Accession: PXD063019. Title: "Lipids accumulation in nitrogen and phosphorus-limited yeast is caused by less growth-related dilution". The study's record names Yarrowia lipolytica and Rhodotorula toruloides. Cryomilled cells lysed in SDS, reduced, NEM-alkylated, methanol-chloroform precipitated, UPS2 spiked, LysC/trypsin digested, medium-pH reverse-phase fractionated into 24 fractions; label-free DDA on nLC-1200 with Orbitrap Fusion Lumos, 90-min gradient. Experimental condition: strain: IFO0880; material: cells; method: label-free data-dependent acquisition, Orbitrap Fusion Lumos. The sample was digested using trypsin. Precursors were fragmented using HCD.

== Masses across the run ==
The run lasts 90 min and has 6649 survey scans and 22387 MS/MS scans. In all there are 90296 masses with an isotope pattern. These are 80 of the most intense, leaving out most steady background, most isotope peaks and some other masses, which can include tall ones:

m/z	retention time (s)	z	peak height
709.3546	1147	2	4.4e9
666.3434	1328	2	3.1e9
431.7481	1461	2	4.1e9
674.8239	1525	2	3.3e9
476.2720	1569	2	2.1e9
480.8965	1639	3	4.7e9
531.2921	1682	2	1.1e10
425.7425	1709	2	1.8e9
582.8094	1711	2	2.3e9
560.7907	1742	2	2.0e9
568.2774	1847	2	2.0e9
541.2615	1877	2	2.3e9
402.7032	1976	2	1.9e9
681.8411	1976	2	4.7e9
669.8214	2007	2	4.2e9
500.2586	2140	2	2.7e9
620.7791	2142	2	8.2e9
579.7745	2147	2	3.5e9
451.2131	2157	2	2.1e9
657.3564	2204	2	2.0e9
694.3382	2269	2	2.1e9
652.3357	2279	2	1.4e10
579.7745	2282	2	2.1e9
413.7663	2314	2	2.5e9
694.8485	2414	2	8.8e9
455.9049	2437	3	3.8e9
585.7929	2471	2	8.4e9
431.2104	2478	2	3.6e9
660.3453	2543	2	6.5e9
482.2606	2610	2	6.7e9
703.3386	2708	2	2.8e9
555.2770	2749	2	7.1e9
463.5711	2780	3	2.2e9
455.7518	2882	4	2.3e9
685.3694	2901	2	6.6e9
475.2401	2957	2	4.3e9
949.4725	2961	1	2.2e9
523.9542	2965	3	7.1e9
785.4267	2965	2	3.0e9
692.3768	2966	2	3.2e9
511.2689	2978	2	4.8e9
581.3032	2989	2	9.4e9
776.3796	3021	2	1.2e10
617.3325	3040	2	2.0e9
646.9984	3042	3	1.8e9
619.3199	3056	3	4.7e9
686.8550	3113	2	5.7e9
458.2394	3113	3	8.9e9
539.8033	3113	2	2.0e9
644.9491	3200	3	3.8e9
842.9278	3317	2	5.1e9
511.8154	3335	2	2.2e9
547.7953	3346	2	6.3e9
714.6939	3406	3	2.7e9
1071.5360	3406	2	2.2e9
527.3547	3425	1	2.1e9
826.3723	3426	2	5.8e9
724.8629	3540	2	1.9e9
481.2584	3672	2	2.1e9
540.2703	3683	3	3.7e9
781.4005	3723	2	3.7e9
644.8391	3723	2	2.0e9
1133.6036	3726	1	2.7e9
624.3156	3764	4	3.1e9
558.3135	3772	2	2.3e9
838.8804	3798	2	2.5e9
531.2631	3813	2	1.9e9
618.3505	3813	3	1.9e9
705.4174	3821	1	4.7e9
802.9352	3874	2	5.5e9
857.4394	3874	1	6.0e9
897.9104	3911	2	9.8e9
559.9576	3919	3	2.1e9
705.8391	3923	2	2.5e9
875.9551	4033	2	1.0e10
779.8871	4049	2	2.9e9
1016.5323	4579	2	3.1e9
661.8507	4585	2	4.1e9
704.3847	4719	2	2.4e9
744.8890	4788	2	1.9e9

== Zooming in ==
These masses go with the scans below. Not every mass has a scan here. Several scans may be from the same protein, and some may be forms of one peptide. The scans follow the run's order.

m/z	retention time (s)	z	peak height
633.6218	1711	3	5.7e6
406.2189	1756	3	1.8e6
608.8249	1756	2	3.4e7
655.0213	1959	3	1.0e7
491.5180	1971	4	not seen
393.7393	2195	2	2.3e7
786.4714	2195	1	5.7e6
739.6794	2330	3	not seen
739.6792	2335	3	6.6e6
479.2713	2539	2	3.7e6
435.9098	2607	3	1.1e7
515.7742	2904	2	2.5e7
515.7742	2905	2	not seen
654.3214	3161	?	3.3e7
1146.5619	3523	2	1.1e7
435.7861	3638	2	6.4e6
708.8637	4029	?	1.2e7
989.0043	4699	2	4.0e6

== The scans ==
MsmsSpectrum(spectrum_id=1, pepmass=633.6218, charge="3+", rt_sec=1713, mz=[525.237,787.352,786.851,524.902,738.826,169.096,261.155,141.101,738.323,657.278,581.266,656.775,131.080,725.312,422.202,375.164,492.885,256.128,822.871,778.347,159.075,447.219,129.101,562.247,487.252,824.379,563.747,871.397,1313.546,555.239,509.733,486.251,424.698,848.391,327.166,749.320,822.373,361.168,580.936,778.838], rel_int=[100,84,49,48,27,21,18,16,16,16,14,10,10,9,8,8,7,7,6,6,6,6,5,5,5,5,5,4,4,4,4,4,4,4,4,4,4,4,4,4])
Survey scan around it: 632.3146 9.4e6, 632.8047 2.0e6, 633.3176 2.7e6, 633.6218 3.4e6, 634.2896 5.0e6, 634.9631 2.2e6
Marked peaks: 787.352 y15++ 13C, 786.851 y15++, 738.826 y14++ 13C, 261.155 y2, 738.323 y14++, 131.080 y2++, 725.312 y6, 256.128 b3, 822.871 y16++ 13C, 159.075 b2, 447.219 y4, 129.101 y1-H2O, 562.247 y5, 824.379 y7, 555.239 internal PPGSTN[Deamidated], 509.733 y9++, 327.166 b4, 822.373 y16++, 580.936 y17+++
Proposed peptide: SAPAPPGSTN[Deamidated]GHVYDADNK
Match confidence: fairly confident, 90%
Competing matches: none

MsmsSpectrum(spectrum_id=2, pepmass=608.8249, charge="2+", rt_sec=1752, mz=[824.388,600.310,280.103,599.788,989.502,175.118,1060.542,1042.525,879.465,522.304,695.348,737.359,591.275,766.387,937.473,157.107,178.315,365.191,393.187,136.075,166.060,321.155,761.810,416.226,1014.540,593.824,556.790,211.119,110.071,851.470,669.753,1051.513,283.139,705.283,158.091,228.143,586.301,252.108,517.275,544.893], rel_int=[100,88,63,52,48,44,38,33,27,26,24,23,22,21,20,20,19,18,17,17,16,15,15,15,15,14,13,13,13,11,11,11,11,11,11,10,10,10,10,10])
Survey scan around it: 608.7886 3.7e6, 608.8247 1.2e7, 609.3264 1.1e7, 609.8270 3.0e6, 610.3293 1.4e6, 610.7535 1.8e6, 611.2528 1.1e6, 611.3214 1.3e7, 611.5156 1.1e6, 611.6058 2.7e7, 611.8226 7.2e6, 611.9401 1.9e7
Marked peaks: 600.310 prec-NH3++, 989.502 y9, 175.118 y1, 1060.542 y10, 1042.525 b10, 879.465 b9, 522.304 y4, 695.348 b7, 766.387 b8, 157.107 y1-H2O, 136.075 immonium Y, 321.155 y2-NH3, 1014.540 a10, 211.119 b2-NH3, 851.470 a9, 158.091 y1-NH3, 228.143 b2
Proposed peptide: RAPSPGEALYR
Match confidence: confident, 99%
Competing matches: none

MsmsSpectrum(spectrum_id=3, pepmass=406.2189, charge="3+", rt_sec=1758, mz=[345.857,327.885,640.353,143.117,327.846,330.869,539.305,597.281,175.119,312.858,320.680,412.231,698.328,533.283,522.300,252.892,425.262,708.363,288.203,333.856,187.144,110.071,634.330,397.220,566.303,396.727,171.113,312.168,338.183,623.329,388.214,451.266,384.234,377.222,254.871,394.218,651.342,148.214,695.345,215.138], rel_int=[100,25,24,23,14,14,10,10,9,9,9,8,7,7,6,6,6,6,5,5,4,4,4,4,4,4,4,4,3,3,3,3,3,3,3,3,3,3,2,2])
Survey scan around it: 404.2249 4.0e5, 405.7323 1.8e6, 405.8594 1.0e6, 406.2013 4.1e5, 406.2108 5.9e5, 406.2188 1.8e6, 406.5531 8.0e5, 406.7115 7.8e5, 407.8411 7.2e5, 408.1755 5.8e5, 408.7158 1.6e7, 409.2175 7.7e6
The same neutral mass as scan 2, at another charge and at about the same time. Recurring here: that scan's b7, y1 and y4.
Marked peaks: 175.119 y1, 412.231 b4, 522.300 y4, 708.363 y6, 634.330 y5-NH3, 566.303 b6, 338.183 y2, 451.266 y3, 384.234 a4, 394.218 b4-H2O, 651.342 y5, 695.345 b7
Proposed peptide: RAPSPGEALYR
Match confidence: fairly confident, 90%
Competing matches: none

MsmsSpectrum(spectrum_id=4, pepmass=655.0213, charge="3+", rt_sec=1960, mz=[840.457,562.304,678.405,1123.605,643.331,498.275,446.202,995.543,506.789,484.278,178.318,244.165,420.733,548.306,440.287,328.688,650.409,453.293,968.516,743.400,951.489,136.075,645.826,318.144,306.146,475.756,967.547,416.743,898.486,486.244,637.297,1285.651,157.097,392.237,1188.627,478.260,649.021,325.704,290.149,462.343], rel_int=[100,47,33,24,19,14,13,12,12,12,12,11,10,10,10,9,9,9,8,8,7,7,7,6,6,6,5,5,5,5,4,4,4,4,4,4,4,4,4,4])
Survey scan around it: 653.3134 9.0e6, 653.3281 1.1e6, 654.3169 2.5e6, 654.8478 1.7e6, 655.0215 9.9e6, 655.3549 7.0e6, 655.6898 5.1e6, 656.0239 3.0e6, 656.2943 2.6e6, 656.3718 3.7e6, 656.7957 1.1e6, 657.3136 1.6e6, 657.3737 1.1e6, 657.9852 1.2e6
Marked peaks: 840.457 y8, 562.304 b11++, 678.405 b7, 1123.605 b11, 643.331 y12++, 498.275 b10++, 446.202 internal PGYQ, 995.543 b10, 420.733 y8++, 328.688 y6++, 650.409 a7, 453.293 b4, 968.516 y9, 743.400 y7, 951.489 y9-NH3, 136.075 immonium Y, 318.144 internal PGY, 475.756 y9-H2O++, 967.547 a10, 416.743 b9++, 1285.651 y12, 649.021 prec-H2O+++
Proposed peptide: RKPAPGAPGYQPSPAEIAR
Match confidence: fairly confident, 90%
Competing matches: none

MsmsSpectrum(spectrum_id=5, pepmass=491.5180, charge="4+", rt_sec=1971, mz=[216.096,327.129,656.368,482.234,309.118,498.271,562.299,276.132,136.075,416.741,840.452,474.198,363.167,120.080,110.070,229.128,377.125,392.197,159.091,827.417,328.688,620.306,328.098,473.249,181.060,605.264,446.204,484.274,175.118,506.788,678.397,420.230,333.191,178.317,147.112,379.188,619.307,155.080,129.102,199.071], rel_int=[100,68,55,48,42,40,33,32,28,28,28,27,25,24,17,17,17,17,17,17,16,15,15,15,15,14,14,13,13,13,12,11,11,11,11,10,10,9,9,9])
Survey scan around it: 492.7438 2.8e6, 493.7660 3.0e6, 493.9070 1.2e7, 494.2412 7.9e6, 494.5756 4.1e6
The same neutral mass as scan 4, in a different charge state and at about the same time. The peaks in common include scan 4's b7, b9++, b10++, b11++, y6++ and y8.
Marked peaks: 656.368 y6, 498.271 b10++, 562.299 b11++, 136.075 immonium Y, 416.741 b9++, 840.452 y8, 229.128 y2-NH3, 328.688 y6++, 446.204 internal PGYQ, 175.118 y1, 678.397 b7
Proposed peptide: RKPAPGAPGYQPSPAEIAR
Match confidence: fairly confident, 90%
Competing matches: none

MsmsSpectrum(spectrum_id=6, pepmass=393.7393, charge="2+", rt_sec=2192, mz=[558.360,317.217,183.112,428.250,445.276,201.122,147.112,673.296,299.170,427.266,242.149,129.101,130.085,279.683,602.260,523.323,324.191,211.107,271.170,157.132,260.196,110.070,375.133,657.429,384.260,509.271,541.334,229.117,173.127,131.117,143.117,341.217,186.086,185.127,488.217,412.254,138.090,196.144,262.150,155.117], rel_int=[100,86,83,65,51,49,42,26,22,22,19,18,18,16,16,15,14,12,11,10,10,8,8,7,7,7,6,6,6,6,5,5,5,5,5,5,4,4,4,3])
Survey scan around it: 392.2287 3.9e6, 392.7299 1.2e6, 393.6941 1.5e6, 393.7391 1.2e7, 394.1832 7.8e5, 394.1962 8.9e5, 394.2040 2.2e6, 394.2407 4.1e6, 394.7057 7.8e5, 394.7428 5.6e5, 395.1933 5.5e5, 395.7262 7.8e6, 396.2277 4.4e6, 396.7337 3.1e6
Marked peaks: 558.360 y5, 317.217 y3, 428.250 y4-NH3, 445.276 y4, 201.122 a2, 147.112 y1, 299.170 internal LQG, 427.266 y4-H2O, 242.149 internal LQ, 129.101 y1-H2O, 130.085 y1-NH3, 279.683 y5++, 324.191 b3-H2O, 211.107 b2-H2O, 271.170 y5-NH3++, 260.196 y2, 657.429 y6, 509.271 b5-H2O, 541.334 y5-NH3, 229.117 b2, 341.217 internal VLQ, 186.086 internal QG, 412.254 internal LQGL
Proposed peptide: EVLQGLK
Match confidence: confident, 98%
Competing matches: none

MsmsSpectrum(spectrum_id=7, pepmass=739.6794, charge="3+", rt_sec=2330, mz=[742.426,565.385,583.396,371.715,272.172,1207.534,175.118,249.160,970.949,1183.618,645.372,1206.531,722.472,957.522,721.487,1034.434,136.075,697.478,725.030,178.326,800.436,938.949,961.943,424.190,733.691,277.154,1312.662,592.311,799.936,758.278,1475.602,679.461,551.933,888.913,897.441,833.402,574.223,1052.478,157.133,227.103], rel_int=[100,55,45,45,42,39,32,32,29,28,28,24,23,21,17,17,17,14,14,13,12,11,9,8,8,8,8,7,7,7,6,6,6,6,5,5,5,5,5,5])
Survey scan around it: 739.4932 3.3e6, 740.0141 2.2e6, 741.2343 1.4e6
Marked peaks: 742.426 y7, 371.715 y7++, 175.118 y1, 249.160 a2, 970.949 y18++, 1183.618 y12, 645.372 y6, 957.522 y10, 1034.434 b8, 136.075 immonium Y, 938.949 y18-CH4SO++, 961.943 y18-H2O++, 424.190 b3, 733.691 prec-H2O+++, 277.154 b2, 1312.662 y13, 592.311 y12++, 1475.602 b13, 888.913 y17-NH3++, 897.441 y17++, 833.402 y16++, 1052.478 y19++, 227.103 internal EP
Proposed peptide: LYM[Oxidation]QDTHEPEGGTPGSVNLR
Match confidence: confident, 99%
Competing matches: none

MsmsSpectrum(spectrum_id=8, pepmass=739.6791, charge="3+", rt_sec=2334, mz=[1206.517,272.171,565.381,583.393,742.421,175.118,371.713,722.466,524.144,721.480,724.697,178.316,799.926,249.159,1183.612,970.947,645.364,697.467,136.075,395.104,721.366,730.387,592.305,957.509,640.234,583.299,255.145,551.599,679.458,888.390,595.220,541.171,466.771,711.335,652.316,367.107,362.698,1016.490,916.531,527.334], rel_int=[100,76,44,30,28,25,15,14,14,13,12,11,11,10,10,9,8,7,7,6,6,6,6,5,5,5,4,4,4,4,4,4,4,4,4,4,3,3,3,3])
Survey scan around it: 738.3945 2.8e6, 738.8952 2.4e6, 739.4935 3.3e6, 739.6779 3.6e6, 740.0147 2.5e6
Same precursor as scan 7 and at about the same time. Recurring here: scan 7's y1, y6, y7, y7++, y10, y12, y12++ and y18++.
Marked peaks: 742.421 y7, 175.118 y1, 371.713 y7++, 249.159 a2, 1183.612 y12, 970.947 y18++, 645.364 y6, 136.075 immonium Y, 592.305 y12++, 957.509 y10, 583.299 y12-H2O++
Proposed peptide: LYM[Oxidation]QDTHEPEGGTPGSVNLR
Match confidence: fairly confident, 90%
Competing matches: none

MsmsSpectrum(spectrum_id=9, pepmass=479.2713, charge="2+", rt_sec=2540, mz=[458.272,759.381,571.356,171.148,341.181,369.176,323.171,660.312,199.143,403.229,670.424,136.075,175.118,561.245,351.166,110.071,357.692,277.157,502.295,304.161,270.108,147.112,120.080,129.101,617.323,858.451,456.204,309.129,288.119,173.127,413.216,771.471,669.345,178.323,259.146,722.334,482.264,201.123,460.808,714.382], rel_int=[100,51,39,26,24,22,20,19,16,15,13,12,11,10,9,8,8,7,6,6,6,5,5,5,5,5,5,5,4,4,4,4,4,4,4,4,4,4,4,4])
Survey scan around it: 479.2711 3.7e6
Marked peaks: 458.272 y4, 571.356 y5, 369.176 b4-H2O, 670.424 y6, 175.118 y1, 270.108 b3-H2O, 288.119 b3, 771.471 y7, 482.264 b5-H2O
Proposed peptide: EGTVLPSVR
Match confidence: confident, 99%
Competing matches: none

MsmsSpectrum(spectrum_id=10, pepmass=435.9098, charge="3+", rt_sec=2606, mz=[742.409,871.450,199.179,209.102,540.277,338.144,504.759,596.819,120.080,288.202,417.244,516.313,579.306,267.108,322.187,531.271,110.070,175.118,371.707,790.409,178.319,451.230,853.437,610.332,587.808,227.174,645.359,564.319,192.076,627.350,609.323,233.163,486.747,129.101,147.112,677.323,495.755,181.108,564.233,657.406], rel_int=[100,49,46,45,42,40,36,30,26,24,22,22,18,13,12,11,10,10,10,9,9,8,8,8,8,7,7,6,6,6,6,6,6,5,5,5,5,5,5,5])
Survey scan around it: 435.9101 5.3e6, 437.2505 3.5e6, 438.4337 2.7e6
Marked peaks: 742.409 y6, 871.450 y7, 199.179 a2, 209.102 internal AH, 540.277 y9++, 338.144 internal AHE, 504.759 y8++, 596.819 y10++, 288.202 y2, 417.244 y3, 516.313 y4, 267.108 internal HE, 322.187 internal IAH, 531.271 y9-H2O++, 110.070 immonium H, 175.118 y1, 371.707 y6++, 790.409 b7, 451.230 internal IAHE, 853.437 y7-H2O, 587.808 y10-H2O++, 227.174 b2, 645.359 y5, 627.350 y5-H2O, 495.755 y8-H2O++, 181.108 internal AH-CO
Proposed peptide: LIAHEPEVELR
Match confidence: confident, 99%
Competing matches: none

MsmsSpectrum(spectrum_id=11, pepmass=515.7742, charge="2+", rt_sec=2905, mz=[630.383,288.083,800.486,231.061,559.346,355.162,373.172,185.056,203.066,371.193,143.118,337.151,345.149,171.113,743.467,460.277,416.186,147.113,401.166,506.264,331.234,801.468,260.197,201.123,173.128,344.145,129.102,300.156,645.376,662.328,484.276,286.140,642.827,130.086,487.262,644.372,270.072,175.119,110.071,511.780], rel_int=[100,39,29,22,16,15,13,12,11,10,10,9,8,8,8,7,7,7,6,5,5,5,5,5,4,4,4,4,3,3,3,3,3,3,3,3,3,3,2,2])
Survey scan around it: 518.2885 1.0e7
Marked peaks: 630.383 y6, 288.083 b3, 800.486 y8, 231.061 b2, 559.346 y5, 373.172 a4, 203.066 a2, 371.193 internal AVEA, 143.118 internal GI-CO, 171.113 internal GI, 743.467 y7, 460.277 y4, 147.113 y1, 401.166 b4, 331.234 y3, 260.197 y2, 129.102 y1-H2O, 300.156 internal AVE, 286.140 internal DGI, 130.086 y1-NH3, 270.072 b3-H2O
Proposed peptide: DDGIAVEAIK
Match confidence: confident, 99%
Competing matches: none

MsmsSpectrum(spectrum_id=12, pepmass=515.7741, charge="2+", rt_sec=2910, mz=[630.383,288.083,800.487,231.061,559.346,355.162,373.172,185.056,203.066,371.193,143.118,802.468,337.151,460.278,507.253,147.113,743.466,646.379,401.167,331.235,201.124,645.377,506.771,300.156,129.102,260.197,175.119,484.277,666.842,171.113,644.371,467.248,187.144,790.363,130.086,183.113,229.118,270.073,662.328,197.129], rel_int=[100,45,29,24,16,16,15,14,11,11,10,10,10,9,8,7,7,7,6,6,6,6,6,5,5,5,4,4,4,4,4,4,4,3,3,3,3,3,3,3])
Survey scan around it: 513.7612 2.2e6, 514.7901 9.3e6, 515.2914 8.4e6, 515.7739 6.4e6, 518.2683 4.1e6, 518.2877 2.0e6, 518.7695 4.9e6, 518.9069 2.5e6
Same precursor as scan 11 and at about the same time. The peaks in common include scan 11's y1, y2, y3, y4, y5, y6, y7 and y8.
Marked peaks: 630.383 y6, 288.083 b3, 800.487 y8, 231.061 b2, 559.346 y5, 373.172 a4, 203.066 a2, 371.193 internal AVEA, 143.118 internal GI-CO, 460.278 y4, 147.113 y1, 743.466 y7, 401.167 b4, 331.235 y3, 201.124 internal VE-CO, 506.771 prec-H2O++, 300.156 internal AVE, 129.102 y1-H2O, 260.197 y2, 171.113 internal GI, 130.086 y1-NH3, 229.118 internal VE, 270.073 b3-H2O
Proposed peptide: DDGIAVEAIK
Match confidence: confident, 99%
Competing matches: none

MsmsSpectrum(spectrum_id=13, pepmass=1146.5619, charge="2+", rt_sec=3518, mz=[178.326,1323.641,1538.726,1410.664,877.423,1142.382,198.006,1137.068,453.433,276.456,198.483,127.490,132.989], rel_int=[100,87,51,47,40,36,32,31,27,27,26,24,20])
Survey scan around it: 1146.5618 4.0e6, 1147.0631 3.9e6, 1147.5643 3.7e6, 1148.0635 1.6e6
Marked peaks: 1323.641 y11, 1538.726 y13, 1410.664 y12
Proposed peptide: NIGGPMALQSPQAAAYQYQQR
Match confidence: tentative, 60%
Competing matches: another sequence or form - tentative, 40%

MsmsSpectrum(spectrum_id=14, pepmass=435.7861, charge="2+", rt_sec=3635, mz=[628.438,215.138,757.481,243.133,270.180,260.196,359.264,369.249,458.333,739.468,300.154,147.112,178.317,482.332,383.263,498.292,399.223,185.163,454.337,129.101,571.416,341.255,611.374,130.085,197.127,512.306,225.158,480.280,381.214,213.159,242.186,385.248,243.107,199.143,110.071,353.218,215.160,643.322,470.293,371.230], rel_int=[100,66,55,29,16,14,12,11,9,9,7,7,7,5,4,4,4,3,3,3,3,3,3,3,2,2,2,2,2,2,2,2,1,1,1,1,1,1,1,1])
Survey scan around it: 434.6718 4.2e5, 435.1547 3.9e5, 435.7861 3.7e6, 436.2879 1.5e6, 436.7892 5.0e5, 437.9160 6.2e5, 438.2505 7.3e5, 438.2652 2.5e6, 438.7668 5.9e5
Marked peaks: 628.438 y6, 215.138 a2, 757.481 y7, 243.133 b2, 270.180 internal GLV, 260.196 y2, 359.264 y3, 369.249 internal GLVV, 458.333 y4, 739.468 y7-H2O, 300.154 b3, 147.112 y1, 399.223 internal EGLV, 185.163 internal LV-CO, 129.101 y1-H2O, 571.416 y5, 341.255 y3-H2O, 611.374 b6, 130.085 y1-NH3, 512.306 b5, 213.159 internal LV, 242.186 y2-H2O, 199.143 internal VV
Proposed peptide: LEGLVVLK
Match confidence: confident, 99%
Competing matches: none

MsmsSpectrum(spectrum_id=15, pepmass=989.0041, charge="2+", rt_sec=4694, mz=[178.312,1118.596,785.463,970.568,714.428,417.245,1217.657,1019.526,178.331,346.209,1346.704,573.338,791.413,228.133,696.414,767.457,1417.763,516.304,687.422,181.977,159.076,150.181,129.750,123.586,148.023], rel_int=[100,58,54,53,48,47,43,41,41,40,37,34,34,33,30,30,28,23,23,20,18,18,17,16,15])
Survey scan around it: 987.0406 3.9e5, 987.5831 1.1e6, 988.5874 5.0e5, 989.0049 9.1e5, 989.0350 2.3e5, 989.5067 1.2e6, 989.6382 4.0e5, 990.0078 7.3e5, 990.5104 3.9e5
Marked peaks: 1118.596 y10, 1217.657 y11, 1019.526 y9, 1346.704 y12, 791.413 y7, 228.133 b2, 1417.763 y13
Proposed peptide: NLGSSTAEVVEVVSDTELK
Match confidence: fairly confident, 90%
Competing matches: none

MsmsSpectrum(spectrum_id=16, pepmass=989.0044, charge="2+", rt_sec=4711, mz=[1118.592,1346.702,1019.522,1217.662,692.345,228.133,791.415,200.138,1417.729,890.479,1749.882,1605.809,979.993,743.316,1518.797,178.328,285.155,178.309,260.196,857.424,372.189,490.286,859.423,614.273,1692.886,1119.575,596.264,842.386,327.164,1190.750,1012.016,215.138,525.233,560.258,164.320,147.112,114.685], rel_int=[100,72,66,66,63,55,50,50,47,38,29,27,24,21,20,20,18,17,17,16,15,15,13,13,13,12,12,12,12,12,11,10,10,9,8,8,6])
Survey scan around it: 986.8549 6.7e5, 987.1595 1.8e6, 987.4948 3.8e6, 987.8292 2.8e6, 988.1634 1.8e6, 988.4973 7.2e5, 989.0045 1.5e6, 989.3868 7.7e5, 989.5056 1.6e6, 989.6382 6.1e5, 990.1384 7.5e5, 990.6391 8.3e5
Same precursor as scan 15 and at about the same time. The peaks in common include scan 15's b2, y7, y9, y10, y11 and y12.
Marked peaks: 1118.592 y10, 1346.702 y12, 1019.522 y9, 1217.662 y11, 692.345 y6, 228.133 b2, 791.415 y7, 200.138 a2, 1417.729 y13, 890.479 y8, 1749.882 y17, 1605.809 y15, 979.993 prec-H2O++, 743.316 b8-NH3, 1518.797 y14, 285.155 b3, 260.196 y2, 372.189 b4, 490.286 y4, 859.423 b9, 614.273 b7-NH3, 842.386 b9-NH3, 560.258 b6, 147.112 y1
Proposed peptide: NLGSSTAEVVEVVSDTELK
Match confidence: confident, 99%
Competing matches: none

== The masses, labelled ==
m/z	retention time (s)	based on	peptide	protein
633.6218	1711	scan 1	SAPAPPGSTN[Deamidated]GHVYDADNK	non-specific serine/threonine protein kinase (A0A0K3C8I6)
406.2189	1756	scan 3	RAPSPGEALYR	non-specific serine/threonine protein kinase (A0A0K3C8I6)
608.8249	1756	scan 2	RAPSPGEALYR	non-specific serine/threonine protein kinase (A0A0K3C8I6)
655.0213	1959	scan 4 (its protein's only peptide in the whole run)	RKPAPGAPGYQPSPAEIAR	BY PROTMAP: gi|342320687|gb|EGU12626.1| Cholinephosphotransferase [Rhodotorula glutinis ATCC 204091] (A0A0K3C857) (rests on one peptide)
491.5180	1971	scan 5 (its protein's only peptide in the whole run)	RKPAPGAPGYQPSPAEIAR	BY PROTMAP: gi|342320687|gb|EGU12626.1| Cholinephosphotransferase [Rhodotorula glutinis ATCC 204091] (A0A0K3C857) (rests on one peptide)
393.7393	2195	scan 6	EVLQGLK	non-specific serine/threonine protein kinase (A0A0K3C8I6)
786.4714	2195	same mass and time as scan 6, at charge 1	EVLQGLK	non-specific serine/threonine protein kinase (A0A0K3C8I6)
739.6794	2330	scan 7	LYM[Oxidation]QDTHEPEGGTPGSVNLR	BY PROTMAP: gi|342319140|gb|EGU11091.1| putative Clathrin-coated vesicle protein [Rhodotorula glutinis ATCC 204091] (A0A0K3C9Z6)
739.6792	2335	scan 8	LYM[Oxidation]QDTHEPEGGTPGSVNLR	BY PROTMAP: gi|342319140|gb|EGU11091.1| putative Clathrin-coated vesicle protein [Rhodotorula glutinis ATCC 204091] (A0A0K3C9Z6)
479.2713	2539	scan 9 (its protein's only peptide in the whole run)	EGTVLPSVR	Sld7 C-terminal domain-containing protein (A0A0K3CHV3) (rests on one peptide)
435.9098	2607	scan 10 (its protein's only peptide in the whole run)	LIAHEPEVELR	Cohesin-associated protein Pds5 (A0A2T0A261) (rests on one peptide)
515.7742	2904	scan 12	DDGIAVEAIK	BY PROTMAP: gi|342319140|gb|EGU11091.1| putative Clathrin-coated vesicle protein [Rhodotorula glutinis ATCC 204091] (A0A0K3C9Z6)
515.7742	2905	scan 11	DDGIAVEAIK	BY PROTMAP: gi|342319140|gb|EGU11091.1| putative Clathrin-coated vesicle protein [Rhodotorula glutinis ATCC 204091] (A0A0K3C9Z6)
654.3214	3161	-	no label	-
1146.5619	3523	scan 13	NIGGPMALQSPQAAAYQYQQR (uncertain)	non-specific serine/threonine protein kinase (A0A0K3C8I6), if the peptide is right
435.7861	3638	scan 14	LEGLVVLK	BY PROTMAP: gi|342319140|gb|EGU11091.1| putative Clathrin-coated vesicle protein [Rhodotorula glutinis ATCC 204091] (A0A0K3C9Z6)
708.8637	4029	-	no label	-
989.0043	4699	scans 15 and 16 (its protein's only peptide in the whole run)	NLGSSTAEVVEVVSDTELK	Putative glycerol-3-phosphate O-acyltransferase (A0A0K3CHG4) (rests on one peptide)

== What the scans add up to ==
- Scans 1, 2, 3 and 6: 3 peptides of non-specific serine/threonine protein kinase (FGENESH: predicted gene_1.793, A0A0K3C8I6). These scans cover residues 213-231, 660-670 and 896-902 of its 1069 residues. Scan 13 may belong here too.
- Scans 7, 8, 11, 12 and 14: 3 peptides of BY PROTMAP: gi|342319140|gb|EGU11091.1| putative Clathrin-coated vesicle protein [Rhodotorula glutinis ATCC 204091] (FGENESH: predicted gene_3.5, A0A0K3C9Z6). These scans cover residues 1954-1973, 2019-2028 and 2252-2259 of its 2945 residues.